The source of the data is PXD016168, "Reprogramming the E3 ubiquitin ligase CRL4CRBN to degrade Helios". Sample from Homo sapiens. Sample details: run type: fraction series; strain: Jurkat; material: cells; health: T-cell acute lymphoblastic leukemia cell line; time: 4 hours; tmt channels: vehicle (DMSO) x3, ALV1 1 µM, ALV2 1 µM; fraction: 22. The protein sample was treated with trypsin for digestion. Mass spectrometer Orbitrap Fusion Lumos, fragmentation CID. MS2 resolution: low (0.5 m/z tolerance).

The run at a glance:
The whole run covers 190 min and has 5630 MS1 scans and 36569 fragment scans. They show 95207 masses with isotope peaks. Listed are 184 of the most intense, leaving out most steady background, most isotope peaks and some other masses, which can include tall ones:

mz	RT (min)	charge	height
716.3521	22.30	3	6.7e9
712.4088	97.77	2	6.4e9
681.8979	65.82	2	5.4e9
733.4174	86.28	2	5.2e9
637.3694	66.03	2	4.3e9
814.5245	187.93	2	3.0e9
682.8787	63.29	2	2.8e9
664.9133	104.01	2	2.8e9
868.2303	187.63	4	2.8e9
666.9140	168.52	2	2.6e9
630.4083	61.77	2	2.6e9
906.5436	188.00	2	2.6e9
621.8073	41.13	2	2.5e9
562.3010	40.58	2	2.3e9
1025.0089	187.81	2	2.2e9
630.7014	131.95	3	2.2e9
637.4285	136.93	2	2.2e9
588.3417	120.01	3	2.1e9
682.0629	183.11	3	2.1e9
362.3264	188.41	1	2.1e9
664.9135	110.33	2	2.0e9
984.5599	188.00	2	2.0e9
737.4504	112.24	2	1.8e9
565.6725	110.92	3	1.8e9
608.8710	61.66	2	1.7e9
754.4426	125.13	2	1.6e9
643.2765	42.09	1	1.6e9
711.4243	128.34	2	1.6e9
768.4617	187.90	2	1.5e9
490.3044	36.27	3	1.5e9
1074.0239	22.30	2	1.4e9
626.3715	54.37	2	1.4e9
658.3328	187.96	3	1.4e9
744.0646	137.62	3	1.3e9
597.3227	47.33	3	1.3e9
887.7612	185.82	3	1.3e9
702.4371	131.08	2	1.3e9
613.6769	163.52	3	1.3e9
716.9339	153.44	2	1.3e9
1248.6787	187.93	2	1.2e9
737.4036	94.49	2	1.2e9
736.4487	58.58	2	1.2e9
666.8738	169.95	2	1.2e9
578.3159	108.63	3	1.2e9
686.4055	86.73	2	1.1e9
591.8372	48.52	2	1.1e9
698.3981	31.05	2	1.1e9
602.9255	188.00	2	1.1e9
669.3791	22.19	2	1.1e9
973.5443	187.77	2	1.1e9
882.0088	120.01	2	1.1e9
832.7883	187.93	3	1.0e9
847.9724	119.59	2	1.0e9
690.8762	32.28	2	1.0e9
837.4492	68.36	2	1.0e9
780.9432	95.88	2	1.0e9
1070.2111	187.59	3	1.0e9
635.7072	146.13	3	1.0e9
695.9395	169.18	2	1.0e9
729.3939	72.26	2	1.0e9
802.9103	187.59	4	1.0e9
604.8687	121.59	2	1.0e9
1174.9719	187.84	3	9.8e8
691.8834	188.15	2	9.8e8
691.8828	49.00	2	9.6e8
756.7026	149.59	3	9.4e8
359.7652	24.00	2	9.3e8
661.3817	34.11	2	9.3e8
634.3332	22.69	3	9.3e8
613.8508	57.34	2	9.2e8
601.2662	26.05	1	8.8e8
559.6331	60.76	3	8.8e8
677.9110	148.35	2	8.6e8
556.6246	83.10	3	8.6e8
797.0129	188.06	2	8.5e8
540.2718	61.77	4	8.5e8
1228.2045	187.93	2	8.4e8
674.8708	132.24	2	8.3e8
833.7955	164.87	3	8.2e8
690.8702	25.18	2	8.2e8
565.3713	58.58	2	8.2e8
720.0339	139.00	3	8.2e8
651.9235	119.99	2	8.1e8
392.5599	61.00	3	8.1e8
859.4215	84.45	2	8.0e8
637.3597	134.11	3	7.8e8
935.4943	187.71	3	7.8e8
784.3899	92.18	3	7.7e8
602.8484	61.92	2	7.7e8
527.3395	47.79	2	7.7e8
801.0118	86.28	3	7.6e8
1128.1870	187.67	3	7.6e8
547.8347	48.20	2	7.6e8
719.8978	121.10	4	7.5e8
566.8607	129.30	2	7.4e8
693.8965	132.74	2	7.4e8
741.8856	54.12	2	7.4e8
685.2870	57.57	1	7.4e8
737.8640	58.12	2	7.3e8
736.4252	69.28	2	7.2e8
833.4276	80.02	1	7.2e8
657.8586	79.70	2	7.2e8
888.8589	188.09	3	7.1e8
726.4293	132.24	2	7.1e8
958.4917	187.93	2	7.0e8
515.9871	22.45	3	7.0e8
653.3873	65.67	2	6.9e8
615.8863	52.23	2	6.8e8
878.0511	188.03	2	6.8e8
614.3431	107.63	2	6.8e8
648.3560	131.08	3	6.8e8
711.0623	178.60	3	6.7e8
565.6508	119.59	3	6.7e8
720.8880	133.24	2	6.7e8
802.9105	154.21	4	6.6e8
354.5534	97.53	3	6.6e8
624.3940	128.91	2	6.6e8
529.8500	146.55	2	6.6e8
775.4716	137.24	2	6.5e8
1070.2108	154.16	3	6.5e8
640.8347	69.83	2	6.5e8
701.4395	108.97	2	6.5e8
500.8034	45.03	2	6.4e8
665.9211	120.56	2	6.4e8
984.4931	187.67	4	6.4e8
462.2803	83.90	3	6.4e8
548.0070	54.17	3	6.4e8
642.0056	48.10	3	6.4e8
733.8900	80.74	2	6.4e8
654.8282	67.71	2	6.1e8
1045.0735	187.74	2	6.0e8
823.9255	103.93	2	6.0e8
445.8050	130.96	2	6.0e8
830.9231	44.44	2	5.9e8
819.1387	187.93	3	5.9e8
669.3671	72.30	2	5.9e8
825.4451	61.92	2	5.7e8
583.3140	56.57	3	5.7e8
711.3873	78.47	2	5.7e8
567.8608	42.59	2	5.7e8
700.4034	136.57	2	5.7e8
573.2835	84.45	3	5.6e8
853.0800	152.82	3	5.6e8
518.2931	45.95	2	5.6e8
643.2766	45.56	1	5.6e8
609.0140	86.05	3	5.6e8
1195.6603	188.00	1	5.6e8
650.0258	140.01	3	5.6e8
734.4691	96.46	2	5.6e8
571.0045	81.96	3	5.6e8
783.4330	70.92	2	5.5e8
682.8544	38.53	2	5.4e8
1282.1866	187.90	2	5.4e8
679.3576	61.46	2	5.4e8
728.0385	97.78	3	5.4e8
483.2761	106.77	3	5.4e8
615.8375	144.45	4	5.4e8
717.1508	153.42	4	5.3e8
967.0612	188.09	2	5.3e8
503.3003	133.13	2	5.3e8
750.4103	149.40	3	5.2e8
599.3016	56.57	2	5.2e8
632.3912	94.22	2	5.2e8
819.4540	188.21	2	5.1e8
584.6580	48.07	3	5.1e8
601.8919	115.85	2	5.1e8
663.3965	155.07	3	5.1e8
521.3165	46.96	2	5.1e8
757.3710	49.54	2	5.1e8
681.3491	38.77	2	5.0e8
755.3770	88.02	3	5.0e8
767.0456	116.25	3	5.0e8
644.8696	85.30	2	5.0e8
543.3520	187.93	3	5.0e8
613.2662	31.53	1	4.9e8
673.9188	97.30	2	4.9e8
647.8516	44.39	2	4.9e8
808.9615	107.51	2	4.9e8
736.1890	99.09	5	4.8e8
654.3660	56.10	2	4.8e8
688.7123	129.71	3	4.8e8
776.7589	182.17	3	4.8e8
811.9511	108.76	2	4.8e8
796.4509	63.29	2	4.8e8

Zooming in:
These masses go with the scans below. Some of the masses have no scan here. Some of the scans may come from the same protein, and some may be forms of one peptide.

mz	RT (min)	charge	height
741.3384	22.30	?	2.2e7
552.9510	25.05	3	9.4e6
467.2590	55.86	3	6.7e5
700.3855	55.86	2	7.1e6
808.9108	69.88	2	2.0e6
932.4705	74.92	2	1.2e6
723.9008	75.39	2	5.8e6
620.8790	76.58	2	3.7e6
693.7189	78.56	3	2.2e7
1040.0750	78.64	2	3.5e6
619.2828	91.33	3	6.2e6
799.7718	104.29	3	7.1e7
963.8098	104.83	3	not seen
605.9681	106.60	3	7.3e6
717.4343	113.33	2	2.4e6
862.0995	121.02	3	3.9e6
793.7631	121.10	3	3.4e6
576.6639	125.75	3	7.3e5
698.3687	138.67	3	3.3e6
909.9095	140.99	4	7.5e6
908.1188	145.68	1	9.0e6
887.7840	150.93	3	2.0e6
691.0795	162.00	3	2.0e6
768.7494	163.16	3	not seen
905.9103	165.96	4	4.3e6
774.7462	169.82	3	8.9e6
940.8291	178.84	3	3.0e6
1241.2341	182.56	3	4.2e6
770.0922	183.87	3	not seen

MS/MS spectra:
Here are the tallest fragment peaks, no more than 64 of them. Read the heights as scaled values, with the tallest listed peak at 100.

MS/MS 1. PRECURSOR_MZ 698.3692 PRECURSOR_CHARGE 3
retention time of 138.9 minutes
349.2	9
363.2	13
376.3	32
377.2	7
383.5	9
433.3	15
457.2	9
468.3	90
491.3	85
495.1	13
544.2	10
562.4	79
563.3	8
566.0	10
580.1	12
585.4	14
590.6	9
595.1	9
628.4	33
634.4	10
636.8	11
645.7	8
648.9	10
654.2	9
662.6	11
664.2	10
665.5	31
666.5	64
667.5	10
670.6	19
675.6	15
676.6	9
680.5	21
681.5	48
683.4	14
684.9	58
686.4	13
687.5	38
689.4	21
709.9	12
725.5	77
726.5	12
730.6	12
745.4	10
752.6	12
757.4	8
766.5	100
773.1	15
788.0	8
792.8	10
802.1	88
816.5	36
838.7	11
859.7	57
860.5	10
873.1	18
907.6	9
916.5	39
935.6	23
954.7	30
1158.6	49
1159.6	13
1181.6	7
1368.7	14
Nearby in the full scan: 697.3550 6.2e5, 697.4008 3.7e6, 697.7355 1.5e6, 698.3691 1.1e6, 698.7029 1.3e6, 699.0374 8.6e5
Putative peptide: GQYISPFHDIPIYADK(tmt), 99%
Source protein: Inorganic pyrophosphatase (PPA1, Q15181)
Peaks accounted for:
- 376.3: y1
- 491.3: y2
- 562.4: y3
- 725.5: y4
- 363.2: y4++
- 935.6: y6
- 468.3: y6++
- 773.1: y11++
- 816.5: y12++
- 873.1: y13++
- 954.7: y14++
- 636.8: y14+++
- 349.2: b3
- 1158.6: b10
- 580.1: b10++
- 628.4: b11++
- 1368.7: b12
- 684.9: b12++
- 766.5: b13++
- 802.1: b14++
- 859.7: b15++
- 757.4: b13-H2O++
- 377.2: y1 isotope
- 563.3: y3 isotope
- 726.5: y4 isotope
- 1159.6: b10 isotope

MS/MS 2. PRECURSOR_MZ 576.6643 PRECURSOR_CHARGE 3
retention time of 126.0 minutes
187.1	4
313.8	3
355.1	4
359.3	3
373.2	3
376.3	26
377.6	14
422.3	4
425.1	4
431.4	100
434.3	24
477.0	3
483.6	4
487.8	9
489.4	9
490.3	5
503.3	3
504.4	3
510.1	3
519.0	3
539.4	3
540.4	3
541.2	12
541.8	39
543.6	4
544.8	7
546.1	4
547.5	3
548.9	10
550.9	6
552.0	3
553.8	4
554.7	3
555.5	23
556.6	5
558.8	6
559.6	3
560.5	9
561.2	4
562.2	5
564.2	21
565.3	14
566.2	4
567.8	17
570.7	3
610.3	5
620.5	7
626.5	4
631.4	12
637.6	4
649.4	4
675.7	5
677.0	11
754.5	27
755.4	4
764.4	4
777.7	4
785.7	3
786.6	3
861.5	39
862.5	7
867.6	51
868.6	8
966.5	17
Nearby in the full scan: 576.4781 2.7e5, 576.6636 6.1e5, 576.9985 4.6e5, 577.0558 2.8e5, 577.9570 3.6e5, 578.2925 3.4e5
Putative peptide: (tmt)-LGPEQLPDC(cam)LK(tmt), 99%
Source protein: Malate dehydrogenase, mitochondrial (MDH2, P40926)
Peaks accounted for:
- 376.3: y1
- 489.4: y2
- 649.4: y3
- 764.4: y4
- 861.5: y5
- 431.4: y5++
- 487.8: y6++
- 626.5: b4
- 754.5: b5
- 377.6: b5++
- 867.6: b6
- 434.3: b6++
- 620.5: b9++
- 677.0: b10++
- 359.3: y1-NH3
- 631.4: y3-H2O
- 755.4: b5 isotope
- 862.5: y5 isotope
- 868.6: b6 isotope

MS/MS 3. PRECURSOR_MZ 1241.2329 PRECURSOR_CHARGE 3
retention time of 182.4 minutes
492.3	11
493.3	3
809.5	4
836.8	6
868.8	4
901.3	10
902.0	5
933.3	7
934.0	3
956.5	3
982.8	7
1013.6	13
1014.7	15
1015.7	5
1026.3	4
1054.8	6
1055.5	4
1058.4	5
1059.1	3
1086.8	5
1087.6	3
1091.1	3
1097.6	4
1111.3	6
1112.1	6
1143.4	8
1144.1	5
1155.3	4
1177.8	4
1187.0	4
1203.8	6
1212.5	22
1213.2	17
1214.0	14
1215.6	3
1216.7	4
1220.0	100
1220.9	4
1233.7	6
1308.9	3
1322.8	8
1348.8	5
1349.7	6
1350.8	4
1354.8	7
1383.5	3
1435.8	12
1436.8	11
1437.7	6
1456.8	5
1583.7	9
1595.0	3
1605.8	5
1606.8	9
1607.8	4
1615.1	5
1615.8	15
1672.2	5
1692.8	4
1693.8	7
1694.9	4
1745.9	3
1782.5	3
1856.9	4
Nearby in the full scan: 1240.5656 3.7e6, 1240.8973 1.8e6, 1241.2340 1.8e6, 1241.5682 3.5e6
Putative peptide: unknown

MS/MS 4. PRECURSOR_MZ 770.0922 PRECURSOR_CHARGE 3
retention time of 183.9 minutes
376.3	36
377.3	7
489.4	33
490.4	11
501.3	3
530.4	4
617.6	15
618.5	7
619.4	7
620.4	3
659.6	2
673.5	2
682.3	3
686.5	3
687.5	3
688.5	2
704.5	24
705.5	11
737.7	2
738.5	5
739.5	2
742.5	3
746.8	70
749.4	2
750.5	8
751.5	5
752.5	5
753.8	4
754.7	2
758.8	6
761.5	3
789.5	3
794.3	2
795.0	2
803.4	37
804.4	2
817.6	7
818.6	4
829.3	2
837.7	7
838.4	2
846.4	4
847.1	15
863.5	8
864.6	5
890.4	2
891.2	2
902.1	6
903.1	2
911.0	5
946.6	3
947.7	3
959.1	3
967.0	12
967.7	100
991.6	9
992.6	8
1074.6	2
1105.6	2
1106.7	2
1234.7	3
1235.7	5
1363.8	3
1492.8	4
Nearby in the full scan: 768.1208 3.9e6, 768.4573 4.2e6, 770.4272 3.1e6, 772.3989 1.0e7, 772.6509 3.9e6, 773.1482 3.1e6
Putative peptide: (tmt)-EFIMLQNEQEISQLK(tmt), 99%
Source protein: Coiled-coil domain-containing protein 18 (CCDC18, Q5T9S5)
Peaks accounted for:
- 376.3: y1
- 489.4: y2
- 617.6: y3
- 704.5: y4
- 817.6: y5
- 946.6: y6
- 1074.6: y7
- 619.4: b3
- 750.5: b4
- 863.5: b5
- 991.6: b6
- 1105.6: b7
- 1234.7: b8
- 746.8: b10++
- 803.4: b11++
- 967.0: b14++
- 686.5: y4-H2O
- 687.5: y4-NH3
- 377.3: y1 isotope
- 490.4: y2 isotope
- 618.5: y3 isotope
- 620.4: b3 isotope
- 688.5: y4-NH3 isotope
- 705.5: y4 isotope
- 818.6: y5 isotope
- 864.6: b5 isotope
- 947.7: y6 isotope

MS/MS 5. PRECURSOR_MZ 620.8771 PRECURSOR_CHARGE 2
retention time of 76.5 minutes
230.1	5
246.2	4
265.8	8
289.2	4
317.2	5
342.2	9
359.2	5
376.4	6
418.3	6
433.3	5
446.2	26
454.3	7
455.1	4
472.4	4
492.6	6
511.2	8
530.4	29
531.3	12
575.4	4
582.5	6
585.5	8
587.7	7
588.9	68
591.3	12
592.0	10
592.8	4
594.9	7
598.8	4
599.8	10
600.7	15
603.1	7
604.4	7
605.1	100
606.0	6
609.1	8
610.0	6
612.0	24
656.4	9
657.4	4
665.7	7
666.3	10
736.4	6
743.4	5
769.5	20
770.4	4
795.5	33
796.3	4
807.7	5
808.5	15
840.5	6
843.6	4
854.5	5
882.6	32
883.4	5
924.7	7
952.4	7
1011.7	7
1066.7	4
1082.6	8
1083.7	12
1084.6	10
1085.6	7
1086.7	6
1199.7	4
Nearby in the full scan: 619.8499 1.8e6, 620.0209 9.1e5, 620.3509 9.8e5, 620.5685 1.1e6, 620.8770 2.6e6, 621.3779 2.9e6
Putative peptide: (tmt)-SEPILLPSR, 99%
Source protein: Forkhead box protein O4 (FOXO4, P98177)
Peaks accounted for:
- 359.2: y3
- 472.4: y4
- 585.5: y5
- 795.5: y7
- 924.7: y8
- 317.2: b1
- 446.2: b2
- 656.4: b4
- 769.5: b5
- 882.6: b6
- 1066.7: b8
- 342.2: y3-NH3
- 454.3: y4-H2O
- 289.2: a1
- 418.3: a2
- 612.0: p-H2O++
- 657.4: b4 isotope
- 770.4: b5 isotope
- 883.4: b6 isotope

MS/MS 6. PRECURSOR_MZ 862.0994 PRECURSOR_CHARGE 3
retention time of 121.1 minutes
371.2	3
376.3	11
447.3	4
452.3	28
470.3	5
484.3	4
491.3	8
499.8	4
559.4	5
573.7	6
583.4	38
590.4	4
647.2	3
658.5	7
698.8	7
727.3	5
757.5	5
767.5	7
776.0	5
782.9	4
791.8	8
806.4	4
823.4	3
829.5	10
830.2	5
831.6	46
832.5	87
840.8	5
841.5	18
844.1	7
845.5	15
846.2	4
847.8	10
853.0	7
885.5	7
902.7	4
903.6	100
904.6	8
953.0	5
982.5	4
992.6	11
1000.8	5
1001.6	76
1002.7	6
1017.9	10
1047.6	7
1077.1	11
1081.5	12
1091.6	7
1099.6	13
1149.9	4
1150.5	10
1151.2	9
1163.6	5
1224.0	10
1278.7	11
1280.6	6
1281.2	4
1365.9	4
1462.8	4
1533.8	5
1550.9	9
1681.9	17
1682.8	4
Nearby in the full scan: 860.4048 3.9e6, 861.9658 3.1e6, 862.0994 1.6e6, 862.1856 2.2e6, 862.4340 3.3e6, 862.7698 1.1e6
Putative peptide: AIVDALPPPC(cam)ESAC(cam)TVPTDVDK(tmt), 99%
Source protein: Inorganic pyrophosphatase (PPA1, Q15181)
Peaks accounted for:
- 376.3: y1
- 491.3: y2
- 590.4: y3
- 806.4: y5
- 903.6: y6
- 1550.9: y12
- 776.0: y12++
- 953.0: y15++
- 1001.6: y16++
- 1151.2: y19++
- 470.3: b5
- 583.4: b6
- 1163.6: b11
- 791.8: b15++
- 1681.9: b16
- 841.5: b16++
- 1047.6: b20++
- 885.5: y6-H2O
- 1533.8: y12-NH3
- 992.6: y16-H2O++
- 782.9: b15-H2O++
- 832.5: b16-H2O++
- 452.3: b5-H2O or y6++
- 1682.8: b16 isotope

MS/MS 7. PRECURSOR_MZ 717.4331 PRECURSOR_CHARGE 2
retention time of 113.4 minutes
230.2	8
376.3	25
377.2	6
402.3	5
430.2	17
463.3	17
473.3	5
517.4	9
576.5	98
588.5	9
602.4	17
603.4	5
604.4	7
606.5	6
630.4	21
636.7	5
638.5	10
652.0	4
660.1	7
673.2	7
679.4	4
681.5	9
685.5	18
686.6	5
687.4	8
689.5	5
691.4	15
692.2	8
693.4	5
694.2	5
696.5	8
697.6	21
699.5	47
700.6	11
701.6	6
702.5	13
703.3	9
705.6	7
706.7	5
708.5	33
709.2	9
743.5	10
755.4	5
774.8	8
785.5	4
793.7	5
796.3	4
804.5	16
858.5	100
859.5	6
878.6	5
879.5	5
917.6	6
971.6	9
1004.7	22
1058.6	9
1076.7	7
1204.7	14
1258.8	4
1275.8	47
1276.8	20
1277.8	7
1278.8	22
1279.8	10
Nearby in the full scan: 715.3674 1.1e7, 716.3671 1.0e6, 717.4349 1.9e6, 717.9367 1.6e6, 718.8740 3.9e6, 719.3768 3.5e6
Putative peptide: (tmt)-LSAEVESLK(tmt), 45%
Source protein: Coiled-coil domain-containing protein 18 (CCDC18, Q5T9S5), if the peptide is right
Peaks accounted for:
- 376.3: y1
- 576.5: y3
- 804.5: y5
- 1004.7: y7
- 430.2: b2
- 630.4: b4
- 858.5: b6
- 1058.6: b8
- 687.4: y4-H2O
- 402.3: a2
- 473.3: a3
- 602.4: a4
- 917.6: a7
- 708.5: p-H2O++
- 377.2: y1 isotope
- 859.5: b6 isotope

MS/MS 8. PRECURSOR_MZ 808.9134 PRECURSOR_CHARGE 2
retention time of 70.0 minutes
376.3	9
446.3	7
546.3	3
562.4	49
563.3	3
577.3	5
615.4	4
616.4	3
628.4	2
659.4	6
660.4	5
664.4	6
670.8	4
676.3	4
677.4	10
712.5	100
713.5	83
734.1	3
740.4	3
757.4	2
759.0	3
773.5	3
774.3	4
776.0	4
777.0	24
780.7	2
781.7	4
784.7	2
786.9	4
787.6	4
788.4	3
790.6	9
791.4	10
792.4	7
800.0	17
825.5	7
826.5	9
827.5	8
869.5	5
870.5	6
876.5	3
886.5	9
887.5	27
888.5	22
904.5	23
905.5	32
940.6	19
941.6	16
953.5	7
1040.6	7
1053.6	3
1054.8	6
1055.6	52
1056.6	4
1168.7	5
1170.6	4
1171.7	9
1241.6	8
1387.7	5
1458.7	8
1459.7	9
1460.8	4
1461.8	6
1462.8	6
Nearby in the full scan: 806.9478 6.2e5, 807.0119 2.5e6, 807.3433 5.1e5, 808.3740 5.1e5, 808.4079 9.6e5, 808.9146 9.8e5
Putative peptide: (tmt)-SEMSYIDGEK(tmt), 99%
Source protein: Sorbin and SH3 domain-containing protein 1 (SORBS1, Q9BX66)
Peaks accounted for:
- 376.3: y1
- 562.4: y3
- 677.4: y4
- 790.6: y5
- 953.5: y6
- 1040.6: y7
- 1171.7: y8
- 446.3: b2
- 577.3: b3
- 664.4: b4
- 827.5: b5
- 940.6: b6
- 1055.6: b7
- 1241.6: b9
- 659.4: y4-H2O
- 773.5: y5-NH3
- 800.0: p-H2O++
- 563.3: y3 isotope
- 1056.6: b7 isotope

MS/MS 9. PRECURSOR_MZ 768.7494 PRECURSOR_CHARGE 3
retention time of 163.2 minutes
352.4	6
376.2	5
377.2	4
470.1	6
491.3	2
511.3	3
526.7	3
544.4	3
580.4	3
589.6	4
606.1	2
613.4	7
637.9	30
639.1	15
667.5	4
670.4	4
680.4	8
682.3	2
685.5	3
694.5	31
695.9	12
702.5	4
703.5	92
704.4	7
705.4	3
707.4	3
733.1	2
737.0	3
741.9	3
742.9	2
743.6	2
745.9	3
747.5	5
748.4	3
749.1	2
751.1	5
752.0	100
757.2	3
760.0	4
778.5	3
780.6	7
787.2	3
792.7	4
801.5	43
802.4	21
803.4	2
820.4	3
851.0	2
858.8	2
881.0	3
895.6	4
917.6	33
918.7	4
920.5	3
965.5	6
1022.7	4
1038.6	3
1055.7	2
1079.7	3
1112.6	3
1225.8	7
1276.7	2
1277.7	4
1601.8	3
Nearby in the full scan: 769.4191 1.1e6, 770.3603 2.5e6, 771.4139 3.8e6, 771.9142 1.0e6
Putative peptide: (tmt)-PGAIVIDC(cam)GINYVPDDK(tmt), 99%
Source protein: C-1-tetrahydrofolate synthase, cytoplasmic (MTHFD1, P11586)
Peaks accounted for:
- 376.2: y1
- 491.3: y2
- 703.5: y4
- 352.4: y4++
- 965.5: y6
- 1079.7: y7
- 667.5: b5
- 780.6: b6
- 895.6: b7
- 1055.7: b8
- 1112.6: b9
- 1225.8: b10
- 613.4: b10++
- 670.4: b11++
- 752.0: b12++
- 801.5: b13++
- 685.5: y4-H2O
- 704.4: y4 isotope

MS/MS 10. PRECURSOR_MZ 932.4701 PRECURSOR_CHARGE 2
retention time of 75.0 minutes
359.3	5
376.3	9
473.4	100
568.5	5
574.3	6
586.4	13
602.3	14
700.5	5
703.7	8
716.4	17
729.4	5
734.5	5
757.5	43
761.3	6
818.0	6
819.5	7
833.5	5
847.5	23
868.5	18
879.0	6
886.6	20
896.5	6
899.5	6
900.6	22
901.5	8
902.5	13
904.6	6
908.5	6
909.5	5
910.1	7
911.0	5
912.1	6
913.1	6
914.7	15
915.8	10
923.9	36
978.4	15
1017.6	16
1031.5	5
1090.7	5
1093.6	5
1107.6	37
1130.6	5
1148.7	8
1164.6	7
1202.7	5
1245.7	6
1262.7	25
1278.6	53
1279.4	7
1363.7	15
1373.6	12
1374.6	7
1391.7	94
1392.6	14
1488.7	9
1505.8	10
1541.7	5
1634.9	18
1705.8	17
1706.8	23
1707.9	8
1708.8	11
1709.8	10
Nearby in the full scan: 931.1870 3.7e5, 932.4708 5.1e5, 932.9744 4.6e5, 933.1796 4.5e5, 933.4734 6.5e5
Putative peptide: (tmt)-ENENMMEGNLPK(tmt), 99%
Source protein: Rho GTPase-activating protein 11A (ARHGAP11A, Q6P4F7)
Peaks accounted for:
- 376.3: y1
- 473.4: y2
- 586.4: y3
- 700.5: y4
- 757.5: y5
- 886.6: y6
- 1017.6: y7
- 1148.7: y8
- 1262.7: y9
- 1505.8: y11
- 602.3: b3
- 716.4: b4
- 847.5: b5
- 978.4: b6
- 1107.6: b7
- 1164.6: b8
- 1278.6: b9
- 1488.7: b11
- 568.5: y3-H2O
- 868.5: y6-H2O
- 1130.6: y8-H2O
- 1245.7: y9-NH3
- 1373.6: b10-H2O
- 574.3: a3
- 819.5: a5
- 1363.7: a10
- 1391.7: y10 or b10
- 923.9: p-H2O++
- 1279.4: b9 isotope

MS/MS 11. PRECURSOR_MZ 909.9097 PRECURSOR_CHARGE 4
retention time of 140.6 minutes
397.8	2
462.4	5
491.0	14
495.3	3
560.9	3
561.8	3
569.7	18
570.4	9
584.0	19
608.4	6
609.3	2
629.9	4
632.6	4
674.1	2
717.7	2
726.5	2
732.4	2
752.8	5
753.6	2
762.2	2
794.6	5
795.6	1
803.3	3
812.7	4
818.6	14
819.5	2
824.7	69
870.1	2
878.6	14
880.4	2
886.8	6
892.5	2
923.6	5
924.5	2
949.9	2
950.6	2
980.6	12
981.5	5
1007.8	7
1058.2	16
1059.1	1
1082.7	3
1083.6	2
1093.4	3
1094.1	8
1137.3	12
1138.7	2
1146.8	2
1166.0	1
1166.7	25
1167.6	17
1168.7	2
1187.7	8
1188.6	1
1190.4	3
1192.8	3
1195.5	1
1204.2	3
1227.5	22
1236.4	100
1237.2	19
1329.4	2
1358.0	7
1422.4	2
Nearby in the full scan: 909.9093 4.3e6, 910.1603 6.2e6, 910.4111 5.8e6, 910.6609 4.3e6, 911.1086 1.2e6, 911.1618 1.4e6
Putative peptide: (tmt)-HQLWEGWPTSATDDSM(ox)C(cam)LAESGLSYPC(cam)HR, 99%
Source protein: FAS-associated factor 1 (FAF1, Q9UNN5)
Peaks accounted for:
- 1007.8: y17++
- 1058.2: y18++
- 1093.4: y19++
- 1137.3: y20++
- 1187.7: y21++
- 1236.4: y22++
- 824.7: y22+++
- 495.3: b2
- 608.4: b3
- 794.6: b4
- 923.6: b5
- 462.4: b5++
- 980.6: b6
- 491.0: b6++
- 1166.7: b7
- 584.0: b7++
- 632.6: b8++
- 1227.5: y22-NH3++ or y22-H2O++
- 609.3: b3 isotope
- 795.6: b4 isotope
- 924.5: b5 isotope
- 981.5: b6 isotope
- 1167.6: b7 isotope

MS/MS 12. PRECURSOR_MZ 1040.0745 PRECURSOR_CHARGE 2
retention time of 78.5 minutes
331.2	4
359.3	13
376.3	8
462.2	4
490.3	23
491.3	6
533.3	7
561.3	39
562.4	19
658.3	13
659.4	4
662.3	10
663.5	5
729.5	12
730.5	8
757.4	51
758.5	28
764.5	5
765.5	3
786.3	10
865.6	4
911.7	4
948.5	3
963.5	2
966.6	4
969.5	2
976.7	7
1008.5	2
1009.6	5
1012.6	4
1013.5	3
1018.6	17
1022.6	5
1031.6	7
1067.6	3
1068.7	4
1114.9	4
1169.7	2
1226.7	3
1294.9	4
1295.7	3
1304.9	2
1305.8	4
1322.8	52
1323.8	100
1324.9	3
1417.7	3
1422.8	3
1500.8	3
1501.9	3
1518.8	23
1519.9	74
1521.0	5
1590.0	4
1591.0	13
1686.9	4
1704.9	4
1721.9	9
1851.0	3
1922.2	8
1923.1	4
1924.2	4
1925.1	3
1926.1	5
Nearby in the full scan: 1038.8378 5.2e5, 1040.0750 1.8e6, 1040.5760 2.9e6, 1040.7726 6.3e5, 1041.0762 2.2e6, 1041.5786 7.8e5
Putative peptide: (tmt)-EMAPVPGTTTTTTSVK(tmt), 99%
Source protein: E3 ubiquitin-protein ligase BRE1B (RNF40, O75150)
Peaks accounted for:
- 376.3: y1
- 562.4: y3
- 764.5: y5
- 865.6: y6
- 966.6: y7
- 1067.6: y8
- 1322.8: y11
- 662.3: y11++
- 1518.8: y13
- 1590.0: y14
- 359.3: b1
- 490.3: b2
- 561.3: b3
- 658.3: b4
- 757.4: b5
- 1012.6: b8
- 1304.9: y11-H2O
- 1305.8: y11-NH3
- 1500.8: y13-H2O
- 1501.9: y13-NH3
- 786.3: y14-H2O++
- 1686.9: b15-NH3
- 331.2: a1
- 462.2: a2
- 533.3: a3
- 729.5: a5
- 491.3: b2 isotope
- 659.4: b4 isotope
- 758.5: b5 isotope
- 1013.5: b8 isotope

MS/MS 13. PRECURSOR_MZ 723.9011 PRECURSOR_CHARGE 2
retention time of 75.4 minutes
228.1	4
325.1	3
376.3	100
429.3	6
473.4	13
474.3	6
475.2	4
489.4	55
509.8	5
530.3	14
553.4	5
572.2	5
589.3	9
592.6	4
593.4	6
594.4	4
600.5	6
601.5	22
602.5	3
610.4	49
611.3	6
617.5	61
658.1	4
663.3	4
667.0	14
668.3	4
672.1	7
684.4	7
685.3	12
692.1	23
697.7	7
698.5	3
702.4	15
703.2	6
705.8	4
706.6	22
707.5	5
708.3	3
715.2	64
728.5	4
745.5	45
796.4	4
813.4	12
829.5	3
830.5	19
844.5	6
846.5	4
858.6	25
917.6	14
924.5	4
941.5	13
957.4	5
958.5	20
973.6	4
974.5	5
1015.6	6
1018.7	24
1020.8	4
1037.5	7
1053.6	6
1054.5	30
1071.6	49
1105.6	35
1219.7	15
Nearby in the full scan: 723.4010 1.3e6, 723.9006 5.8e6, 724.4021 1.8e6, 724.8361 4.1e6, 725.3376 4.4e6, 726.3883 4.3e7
Putative peptide: NLNSC(cam)LQQLK(tmt), 99%
Source protein: Golgin subfamily A member 3 (GOLGA3, Q08378)
Peaks accounted for:
- 376.3: y1
- 489.4: y2
- 617.5: y3
- 745.5: y4
- 858.6: y5
- 1018.7: y6
- 1105.6: y7
- 553.4: y7++
- 1219.7: y8
- 610.4: y8++
- 667.0: y9++
- 228.1: b2
- 429.3: b4
- 589.3: b5
- 702.4: b6
- 830.5: b7
- 958.5: b8
- 1071.6: b9
- 600.5: y3-NH3
- 728.5: y4-NH3
- 601.5: y8-H2O++
- 325.1: b3-NH3
- 572.2: b5-NH3
- 684.4: b6-H2O
- 685.3: b6-NH3
- 813.4: b7-NH3
- 941.5: b8-NH3
- 1053.6: b9-H2O
- 1054.5: b9-NH3
- 715.2: p-H2O++
- 703.2: b6 isotope

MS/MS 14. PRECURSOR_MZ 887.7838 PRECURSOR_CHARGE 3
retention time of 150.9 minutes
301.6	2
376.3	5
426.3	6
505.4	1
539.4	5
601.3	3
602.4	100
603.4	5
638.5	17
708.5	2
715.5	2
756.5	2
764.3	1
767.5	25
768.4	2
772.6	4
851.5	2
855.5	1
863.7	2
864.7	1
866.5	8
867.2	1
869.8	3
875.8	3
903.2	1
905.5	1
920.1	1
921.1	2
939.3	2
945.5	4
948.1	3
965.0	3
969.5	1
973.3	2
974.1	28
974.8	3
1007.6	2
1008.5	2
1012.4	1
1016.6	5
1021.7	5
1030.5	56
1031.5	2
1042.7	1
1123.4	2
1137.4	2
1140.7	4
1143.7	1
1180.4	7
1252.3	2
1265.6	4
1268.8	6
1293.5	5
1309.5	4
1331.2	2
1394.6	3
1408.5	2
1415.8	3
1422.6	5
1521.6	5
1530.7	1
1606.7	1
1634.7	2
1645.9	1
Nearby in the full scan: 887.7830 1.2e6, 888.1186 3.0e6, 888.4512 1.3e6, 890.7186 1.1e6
Putative peptide: (tmt)-PVIVEPM(ox)EQFDDEDGLPEK(tmt), 99%
Source protein: Paraspeckle component 1 (PSPC1, Q8WXF1)
Peaks accounted for:
- 376.3: y1
- 505.4: y2
- 602.4: y3
- 715.5: y4
- 772.6: y5
- 1016.6: y7
- 1521.6: y11
- 948.1: y14++
- 426.3: b2
- 539.4: b3
- 638.5: b4
- 767.5: b5
- 1140.7: b8
- 1268.8: b9
- 1415.8: b10
- 708.5: b10++
- 1645.9: b12
- 945.5: b14++
- 974.1: b15++
- 1030.5: b16++
- 965.0: b15-H2O++
- 1021.7: b16-H2O++
- 603.4: y3 isotope
- 768.4: b5 isotope

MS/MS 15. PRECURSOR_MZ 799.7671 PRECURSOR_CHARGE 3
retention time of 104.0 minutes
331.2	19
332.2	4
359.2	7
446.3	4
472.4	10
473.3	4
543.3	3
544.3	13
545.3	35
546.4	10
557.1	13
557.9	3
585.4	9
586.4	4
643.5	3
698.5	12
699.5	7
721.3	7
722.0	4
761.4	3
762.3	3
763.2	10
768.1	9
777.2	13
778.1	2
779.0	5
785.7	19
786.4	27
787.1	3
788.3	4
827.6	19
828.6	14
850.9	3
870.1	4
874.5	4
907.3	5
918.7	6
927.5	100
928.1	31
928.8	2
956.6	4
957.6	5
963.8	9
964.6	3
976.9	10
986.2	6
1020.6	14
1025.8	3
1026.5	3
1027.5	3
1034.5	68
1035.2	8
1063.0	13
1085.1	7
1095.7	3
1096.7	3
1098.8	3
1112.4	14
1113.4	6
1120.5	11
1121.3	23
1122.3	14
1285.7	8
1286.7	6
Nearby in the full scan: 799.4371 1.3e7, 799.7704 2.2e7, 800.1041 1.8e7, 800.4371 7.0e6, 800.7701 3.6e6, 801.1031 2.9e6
Putative peptide: (tmt)-EIIIEERPGQELTDVN(deam)GVR, 90%
Source protein: Methylthioribose-1-phosphate isomerase (MRI1, Q9BV20)
Peaks accounted for:
- 331.2: y3
- 446.3: y4
- 545.3: y5
- 761.4: y7
- 874.5: y8
- 1285.7: y12
- 721.3: y13++
- 785.7: y14++
- 963.8: y17++
- 359.2: b1
- 472.4: b2
- 585.4: b3
- 698.5: b4
- 827.6: b5
- 956.6: b6
- 927.5: b14++
- 976.9: b15++
- 1034.5: b16++
- 1063.0: b17++
- 1112.4: b18++
- 1095.7: b7-NH3
- 473.3: b2 isotope
- 546.4: y5 isotope
- 586.4: b3 isotope
- 699.5: b4 isotope
- 1286.7: y12 isotope

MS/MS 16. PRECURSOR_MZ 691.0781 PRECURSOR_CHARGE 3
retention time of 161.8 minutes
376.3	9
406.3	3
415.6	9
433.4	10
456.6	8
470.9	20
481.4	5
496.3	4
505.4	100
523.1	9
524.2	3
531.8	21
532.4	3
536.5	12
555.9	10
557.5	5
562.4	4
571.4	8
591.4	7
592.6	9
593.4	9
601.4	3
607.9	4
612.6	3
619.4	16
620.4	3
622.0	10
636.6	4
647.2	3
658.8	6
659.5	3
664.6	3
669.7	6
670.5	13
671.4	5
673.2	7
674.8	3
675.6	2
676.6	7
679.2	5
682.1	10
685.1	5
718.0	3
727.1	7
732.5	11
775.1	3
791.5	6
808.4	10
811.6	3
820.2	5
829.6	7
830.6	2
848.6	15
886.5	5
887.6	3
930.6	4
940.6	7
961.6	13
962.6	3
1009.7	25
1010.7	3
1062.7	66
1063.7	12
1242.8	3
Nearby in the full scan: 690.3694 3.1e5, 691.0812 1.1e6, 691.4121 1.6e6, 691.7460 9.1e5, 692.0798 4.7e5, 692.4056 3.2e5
Putative peptide: (tmt)-YVVVTGITPT(-h2o)PLGEGK(tmt), 80%
Source protein: C-1-tetrahydrofolate synthase, cytoplasmic (MTHFD1, P11586), if the peptide is right
Peaks accounted for:
- 376.3: y1
- 433.4: y2
- 562.4: y3
- 619.4: y4
- 732.5: y5
- 829.6: y6
- 415.6: y6++
- 1009.7: y8
- 505.4: y8++
- 555.9: y9++
- 612.6: y10++
- 591.4: b3
- 791.5: b5
- 848.6: b6
- 961.6: b7
- 1062.7: b8
- 531.8: b8++
- 1242.8: b10
- 622.0: b10++
- 670.5: b11++
- 727.1: b12++
- 601.4: y4-H2O
- 523.1: b8-H2O++
- 571.4: b9-H2O++
- 718.0: b12-H2O++
- 620.4: y4 isotope
- 962.6: b7 isotope
- 1010.7: y8 isotope
- 1063.7: b8 isotope

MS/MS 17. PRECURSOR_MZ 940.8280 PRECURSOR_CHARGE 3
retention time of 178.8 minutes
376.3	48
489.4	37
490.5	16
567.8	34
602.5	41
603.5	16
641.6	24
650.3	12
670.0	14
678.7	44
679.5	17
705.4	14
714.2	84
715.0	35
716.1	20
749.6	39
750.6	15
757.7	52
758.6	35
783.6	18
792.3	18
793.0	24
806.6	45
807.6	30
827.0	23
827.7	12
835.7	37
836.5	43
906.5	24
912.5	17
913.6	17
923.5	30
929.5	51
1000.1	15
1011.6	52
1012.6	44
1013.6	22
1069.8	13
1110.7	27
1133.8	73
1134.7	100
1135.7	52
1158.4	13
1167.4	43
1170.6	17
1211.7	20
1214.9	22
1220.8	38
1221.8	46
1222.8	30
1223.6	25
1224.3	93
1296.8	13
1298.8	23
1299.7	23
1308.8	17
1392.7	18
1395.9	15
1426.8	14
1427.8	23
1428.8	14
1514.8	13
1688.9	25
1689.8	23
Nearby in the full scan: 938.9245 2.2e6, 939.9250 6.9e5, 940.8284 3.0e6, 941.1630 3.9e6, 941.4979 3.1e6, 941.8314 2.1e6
Putative peptide: (tmt)-YVEQYVGTEGASSSPTEGFLLK(tmt), 99%
Source protein: Paired amphipathic helix protein Sin3b (SIN3B, O75182)
Peaks accounted for:
- 376.3: y1
- 489.4: y2
- 602.5: y3
- 749.6: y4
- 806.6: y5
- 1133.8: y8
- 1220.8: y9
- 1214.9: y21++
- 912.5: b5
- 1011.6: b6
- 1298.8: b9
- 1426.8: b11
- 714.2: b11++
- 757.7: b12++
- 835.7: b14-H2O++
- 490.5: y2 isotope
- 603.5: y3 isotope
- 750.6: y4 isotope
- 807.6: y5 isotope
- 1299.7: b9 isotope

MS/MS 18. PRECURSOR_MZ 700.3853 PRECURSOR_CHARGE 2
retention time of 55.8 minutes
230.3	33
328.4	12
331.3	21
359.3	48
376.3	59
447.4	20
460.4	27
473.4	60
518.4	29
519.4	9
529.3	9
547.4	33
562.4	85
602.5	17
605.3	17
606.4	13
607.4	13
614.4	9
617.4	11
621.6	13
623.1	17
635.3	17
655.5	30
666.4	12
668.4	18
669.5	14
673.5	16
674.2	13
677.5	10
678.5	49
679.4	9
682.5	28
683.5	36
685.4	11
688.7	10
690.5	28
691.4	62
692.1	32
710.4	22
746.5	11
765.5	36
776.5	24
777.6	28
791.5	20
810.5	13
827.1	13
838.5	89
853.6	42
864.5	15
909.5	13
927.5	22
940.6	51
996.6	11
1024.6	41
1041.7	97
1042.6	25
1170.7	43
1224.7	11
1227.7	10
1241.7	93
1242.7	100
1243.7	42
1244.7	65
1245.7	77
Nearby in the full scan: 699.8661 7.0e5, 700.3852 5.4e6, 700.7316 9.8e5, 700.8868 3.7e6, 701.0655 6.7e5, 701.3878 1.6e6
Putative peptide: (tmt)-ETSYQWK(tmt), 99%
Source protein: Paired amphipathic helix protein Sin3b (SIN3B, O75182)
Peaks accounted for:
- 376.3: y1
- 562.4: y2
- 690.5: y3
- 853.6: y4
- 940.6: y5
- 1041.7: y6
- 359.3: b1
- 460.4: b2
- 547.4: b3
- 710.4: b4
- 838.5: b5
- 1024.6: b6
- 673.5: y3-NH3
- 529.3: b3-H2O
- 331.3: a1
- 682.5: a4
- 810.5: a5
- 996.6: a6
- 691.4: p-H2O++
- 1042.6: y6 isotope

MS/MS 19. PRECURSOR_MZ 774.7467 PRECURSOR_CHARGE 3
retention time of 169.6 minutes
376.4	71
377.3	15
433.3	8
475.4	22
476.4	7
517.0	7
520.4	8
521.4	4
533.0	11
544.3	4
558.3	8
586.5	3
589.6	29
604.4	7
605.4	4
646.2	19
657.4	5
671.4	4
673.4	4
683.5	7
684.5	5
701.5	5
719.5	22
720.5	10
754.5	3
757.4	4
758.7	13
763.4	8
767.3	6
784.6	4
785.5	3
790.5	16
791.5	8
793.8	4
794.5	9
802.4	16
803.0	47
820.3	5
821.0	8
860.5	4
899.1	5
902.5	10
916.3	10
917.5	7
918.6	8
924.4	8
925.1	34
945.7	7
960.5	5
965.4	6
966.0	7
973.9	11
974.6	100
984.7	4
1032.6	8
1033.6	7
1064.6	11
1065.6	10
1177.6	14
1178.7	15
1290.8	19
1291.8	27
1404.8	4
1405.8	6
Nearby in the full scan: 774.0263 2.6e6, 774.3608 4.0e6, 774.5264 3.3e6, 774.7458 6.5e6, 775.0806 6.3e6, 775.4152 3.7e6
Putative peptide: (tmt)-SNLEEDFLLNQADEVK(tmt), 99%
Source protein: Zinc finger protein 438 (ZNF438, Q7Z4V0)
Peaks accounted for:
- 376.4: y1
- 475.4: y2
- 604.4: y3
- 719.5: y4
- 790.5: y5
- 918.6: y6
- 1032.6: y7
- 517.0: y7++
- 1405.8: y10
- 544.3: b3
- 673.4: b4
- 1064.6: b7
- 533.0: b7++
- 1177.6: b8
- 589.6: b8++
- 1290.8: b9
- 646.2: b9++
- 1404.8: b10
- 924.4: b14++
- 973.9: b15++
- 586.5: y3-H2O
- 701.5: y4-H2O
- 802.4: b5 or b12++
- 377.3: y1 isotope
- 476.4: y2 isotope
- 605.4: y3 isotope
- 720.5: y4 isotope
- 791.5: y5 isotope

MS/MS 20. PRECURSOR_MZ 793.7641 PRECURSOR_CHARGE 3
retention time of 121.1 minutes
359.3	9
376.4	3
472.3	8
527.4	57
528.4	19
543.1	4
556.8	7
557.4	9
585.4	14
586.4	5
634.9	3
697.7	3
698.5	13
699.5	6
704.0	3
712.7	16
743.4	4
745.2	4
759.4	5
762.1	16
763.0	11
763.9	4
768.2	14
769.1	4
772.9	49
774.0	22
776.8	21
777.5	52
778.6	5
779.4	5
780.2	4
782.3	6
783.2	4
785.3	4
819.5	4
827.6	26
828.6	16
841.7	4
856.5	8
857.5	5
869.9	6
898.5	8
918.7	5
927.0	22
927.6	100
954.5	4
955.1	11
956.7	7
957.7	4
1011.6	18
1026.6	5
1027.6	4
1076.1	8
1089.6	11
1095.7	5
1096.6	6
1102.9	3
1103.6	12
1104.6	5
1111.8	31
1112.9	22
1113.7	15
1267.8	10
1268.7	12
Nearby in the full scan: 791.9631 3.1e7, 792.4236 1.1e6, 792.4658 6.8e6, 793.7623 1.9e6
Against scan 15, the neutral mass is about 18.01 Da lighter. Recurring here: scan 15's b1, b2, b3, b4, b5, b6 and b14++. Shifted by that mass, divided by the ion's charge: scan 15's y5 to 527.4, y7 to 743.4, y8 to 856.5, y12 to 1267.8, y13++ to 712.7.
Putative peptide: (tmt)-EIIIEERPGQELTDVN(-nh3)GVR, 70%
Source protein: Methylthioribose-1-phosphate isomerase (MRI1, Q9BV20), if the peptide is right
Peaks accounted for:
- 527.4: y5
- 743.4: y7
- 856.5: y8
- 1267.8: y12
- 712.7: y13++
- 776.8: y14++
- 841.7: y15++
- 954.5: y17++
- 359.3: b1
- 472.3: b2
- 585.4: b3
- 698.5: b4
- 827.6: b5
- 956.7: b6
- 927.0: b14++
- 1096.6: y10-NH3
- 768.2: y14-H2O++
- 528.4: y5 isotope
- 586.4: b3 isotope
- 699.5: b4 isotope
- 828.6: b5 isotope
- 857.5: y8 isotope
- 957.7: b6 isotope

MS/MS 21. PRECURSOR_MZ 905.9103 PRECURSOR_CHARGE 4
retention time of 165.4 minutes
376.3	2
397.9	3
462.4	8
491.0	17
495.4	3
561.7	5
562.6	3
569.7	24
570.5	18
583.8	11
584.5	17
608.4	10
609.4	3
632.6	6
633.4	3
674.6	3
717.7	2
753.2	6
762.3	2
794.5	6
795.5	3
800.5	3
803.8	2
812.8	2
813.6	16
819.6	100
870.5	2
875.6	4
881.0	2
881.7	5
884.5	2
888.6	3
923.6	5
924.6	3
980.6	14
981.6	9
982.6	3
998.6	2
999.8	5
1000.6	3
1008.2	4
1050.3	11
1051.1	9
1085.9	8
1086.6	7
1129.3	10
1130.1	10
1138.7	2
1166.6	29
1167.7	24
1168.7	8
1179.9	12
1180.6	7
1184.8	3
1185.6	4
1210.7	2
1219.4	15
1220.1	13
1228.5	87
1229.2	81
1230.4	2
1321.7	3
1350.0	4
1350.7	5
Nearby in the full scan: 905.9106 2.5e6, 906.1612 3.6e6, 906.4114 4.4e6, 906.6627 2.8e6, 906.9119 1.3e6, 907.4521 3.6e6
Compared with scan 11, this peptide measures about 16.00 Da lighter. The peaks in common include scan 11's b3, b4, b5, b5++, b6, b6++, b7 and b7++. Moved by the same mass, divided by the ion's charge: that scan's y18++ to 1050.3, y20++ to 1129.3, y21++ to 1179.9, y22++ to 1228.5.
Putative peptide: (tmt)-HQLWEGWPTSATDDSMC(cam)LAESGLSYPC(cam)HR, 99%
Source protein: FAS-associated factor 1 (FAF1, Q9UNN5)
Peaks accounted for:
- 819.6: y6
- 884.5: y15++
- 1050.3: y18++
- 1129.3: y20++
- 1179.9: y21++
- 1228.5: y22++
- 495.4: b2
- 608.4: b3
- 794.5: b4
- 397.9: b4++
- 923.6: b5
- 462.4: b5++
- 980.6: b6
- 491.0: b6++
- 1166.6: b7
- 583.8: b7++
- 1219.4: y22-H2O++ or y22-NH3++
- 609.4: b3 isotope
- 795.5: b4 isotope
- 924.6: b5 isotope
- 981.6: b6 isotope
- 1167.7: b7 isotope

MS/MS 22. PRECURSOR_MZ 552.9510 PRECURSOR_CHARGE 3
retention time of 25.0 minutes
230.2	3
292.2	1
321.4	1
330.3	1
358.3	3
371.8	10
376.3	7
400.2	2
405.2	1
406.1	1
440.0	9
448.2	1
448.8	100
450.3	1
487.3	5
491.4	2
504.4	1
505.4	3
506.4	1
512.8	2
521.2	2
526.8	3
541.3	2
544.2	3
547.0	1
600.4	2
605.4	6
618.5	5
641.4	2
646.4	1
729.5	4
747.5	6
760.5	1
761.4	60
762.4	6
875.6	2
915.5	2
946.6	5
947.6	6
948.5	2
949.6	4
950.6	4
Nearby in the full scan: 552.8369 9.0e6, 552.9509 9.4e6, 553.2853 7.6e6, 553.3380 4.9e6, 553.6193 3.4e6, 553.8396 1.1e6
Putative peptide: (tmt)-TWEDPGHNDK(tmt), 99%
Source protein: Inorganic pyrophosphatase (PPA1, Q15181)
Peaks accounted for:
- 376.3: y1
- 491.4: y2
- 605.4: y3
- 371.8: y4++
- 448.8: y6++
- 761.4: b4
- 526.8: b7++
- 358.3: y1-H2O
- 440.0: y6-H2O++
- 618.5: a3
- 762.4: b4 isotope

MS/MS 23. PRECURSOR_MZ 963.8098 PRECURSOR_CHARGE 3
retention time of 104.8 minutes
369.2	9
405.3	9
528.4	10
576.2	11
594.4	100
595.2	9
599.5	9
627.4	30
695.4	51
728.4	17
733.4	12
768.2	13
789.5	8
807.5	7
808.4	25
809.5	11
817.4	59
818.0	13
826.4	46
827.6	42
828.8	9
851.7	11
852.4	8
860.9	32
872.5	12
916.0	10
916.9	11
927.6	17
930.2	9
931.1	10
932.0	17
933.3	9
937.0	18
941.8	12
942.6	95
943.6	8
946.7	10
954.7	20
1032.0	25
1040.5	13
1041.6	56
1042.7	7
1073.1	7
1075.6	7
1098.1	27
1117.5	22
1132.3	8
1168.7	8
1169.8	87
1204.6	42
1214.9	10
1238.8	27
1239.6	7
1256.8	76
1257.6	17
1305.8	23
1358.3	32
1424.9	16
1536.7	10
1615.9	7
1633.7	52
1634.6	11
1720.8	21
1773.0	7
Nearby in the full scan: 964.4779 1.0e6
Putative peptide: (tmt)-ALNVTVDVQSPAC(cam)TSYQMTPQGHR, 99%
Source protein: Inner centromere protein (INCENP, Q9NQS7)
Peaks accounted for:
- 369.2: y3
- 594.4: y5
- 695.4: y6
- 826.4: y7
- 1117.5: y9
- 1204.6: y10
- 1305.8: y11
- 733.4: y12++
- 1536.7: y13
- 1633.7: y14
- 817.4: y14++
- 1720.8: y15
- 860.9: y15++
- 1032.0: y18++
- 1132.3: y20++
- 528.4: b3
- 627.4: b4
- 728.4: b5
- 942.6: b7
- 1041.6: b8
- 1169.8: b9
- 1256.8: b10
- 1424.9: b12
- 1773.0: b15
- 1098.1: b18++
- 1358.3: b23++
- 576.2: y5-H2O
- 1615.9: y14-H2O
- 916.0: y16-H2O++
- 808.4: y7-H2O or y14-H2O++
- 1238.8: y22++ or b10-H2O
- 595.2: y5 isotope
- 943.6: b7 isotope
- 1042.7: b8 isotope
- 1257.6: b10 isotope
- 1634.6: y14 isotope

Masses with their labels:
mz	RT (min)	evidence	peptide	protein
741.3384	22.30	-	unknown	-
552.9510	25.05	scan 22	(tmt)-TWEDPGHNDK(tmt)	PPA1
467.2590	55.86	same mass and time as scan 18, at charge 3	(tmt)-ETSYQWK(tmt)	SIN3B
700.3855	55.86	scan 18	(tmt)-ETSYQWK(tmt)	SIN3B
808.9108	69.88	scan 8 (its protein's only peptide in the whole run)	(tmt)-SEMSYIDGEK(tmt)	SORBS1 (rests on one peptide)
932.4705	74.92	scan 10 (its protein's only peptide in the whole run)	(tmt)-ENENMMEGNLPK(tmt)	ARHGAP11A (rests on one peptide)
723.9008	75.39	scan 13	NLNSC(cam)LQQLK(tmt)	GOLGA3
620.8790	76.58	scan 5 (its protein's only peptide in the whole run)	(tmt)-SEPILLPSR	FOXO4 (rests on one peptide)
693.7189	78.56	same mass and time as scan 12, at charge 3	(tmt)-EMAPVPGTTTTTTSVK(tmt)	RNF40
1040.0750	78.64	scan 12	(tmt)-EMAPVPGTTTTTTSVK(tmt)	RNF40
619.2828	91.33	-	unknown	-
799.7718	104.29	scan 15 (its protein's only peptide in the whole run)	(tmt)-EIIIEERPGQELTDVN(deam)GVR	MRI1 (rests on one peptide)
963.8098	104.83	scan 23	(tmt)-ALNVTVDVQSPAC(cam)TSYQMTPQGHR	INCENP
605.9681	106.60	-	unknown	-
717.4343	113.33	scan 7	(tmt)-LSAEVESLK(tmt) (only a guess)	CCDC18, if the peptide is right
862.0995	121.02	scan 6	AIVDALPPPC(cam)ESAC(cam)TVPTDVDK(tmt)	PPA1
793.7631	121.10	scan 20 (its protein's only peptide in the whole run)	(tmt)-EIIIEERPGQELTDVN(-nh3)GVR (uncertain)	MRI1, if the peptide is right (rests on one peptide)
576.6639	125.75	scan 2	(tmt)-LGPEQLPDC(cam)LK(tmt)	MDH2
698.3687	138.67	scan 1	GQYISPFHDIPIYADK(tmt)	PPA1
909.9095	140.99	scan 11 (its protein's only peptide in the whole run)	(tmt)-HQLWEGWPTSATDDSM(ox)C(cam)LAESGLSYPC(cam)HR	FAF1 (rests on one peptide)
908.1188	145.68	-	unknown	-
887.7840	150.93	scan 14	(tmt)-PVIVEPM(ox)EQFDDEDGLPEK(tmt)	PSPC1
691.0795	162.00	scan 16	(tmt)-YVVVTGITPT(-h2o)PLGEGK(tmt) (uncertain)	MTHFD1, if the peptide is right
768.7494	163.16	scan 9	(tmt)-PGAIVIDC(cam)GINYVPDDK(tmt)	MTHFD1
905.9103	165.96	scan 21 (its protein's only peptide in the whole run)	(tmt)-HQLWEGWPTSATDDSMC(cam)LAESGLSYPC(cam)HR	FAF1 (rests on one peptide)
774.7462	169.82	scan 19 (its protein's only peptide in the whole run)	(tmt)-SNLEEDFLLNQADEVK(tmt)	ZNF438 (rests on one peptide)
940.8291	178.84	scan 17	(tmt)-YVEQYVGTEGASSSPTEGFLLK(tmt)	SIN3B
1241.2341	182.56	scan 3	unknown	-
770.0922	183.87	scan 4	(tmt)-EFIMLQNEQEISQLK(tmt)	CCDC18

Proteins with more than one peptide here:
- Scans 1, 6 and 22: 3 peptides of Inorganic pyrophosphatase (PPA1, Q15181). These scans cover residues 26-41, 100-109 and 261-282 of its 289 residues.
- Scans 17 and 18: 2 peptides of Paired amphipathic helix protein Sin3b (SIN3B, O75182). These scans cover residues 936-942 and 990-1011 of its 1162 residues.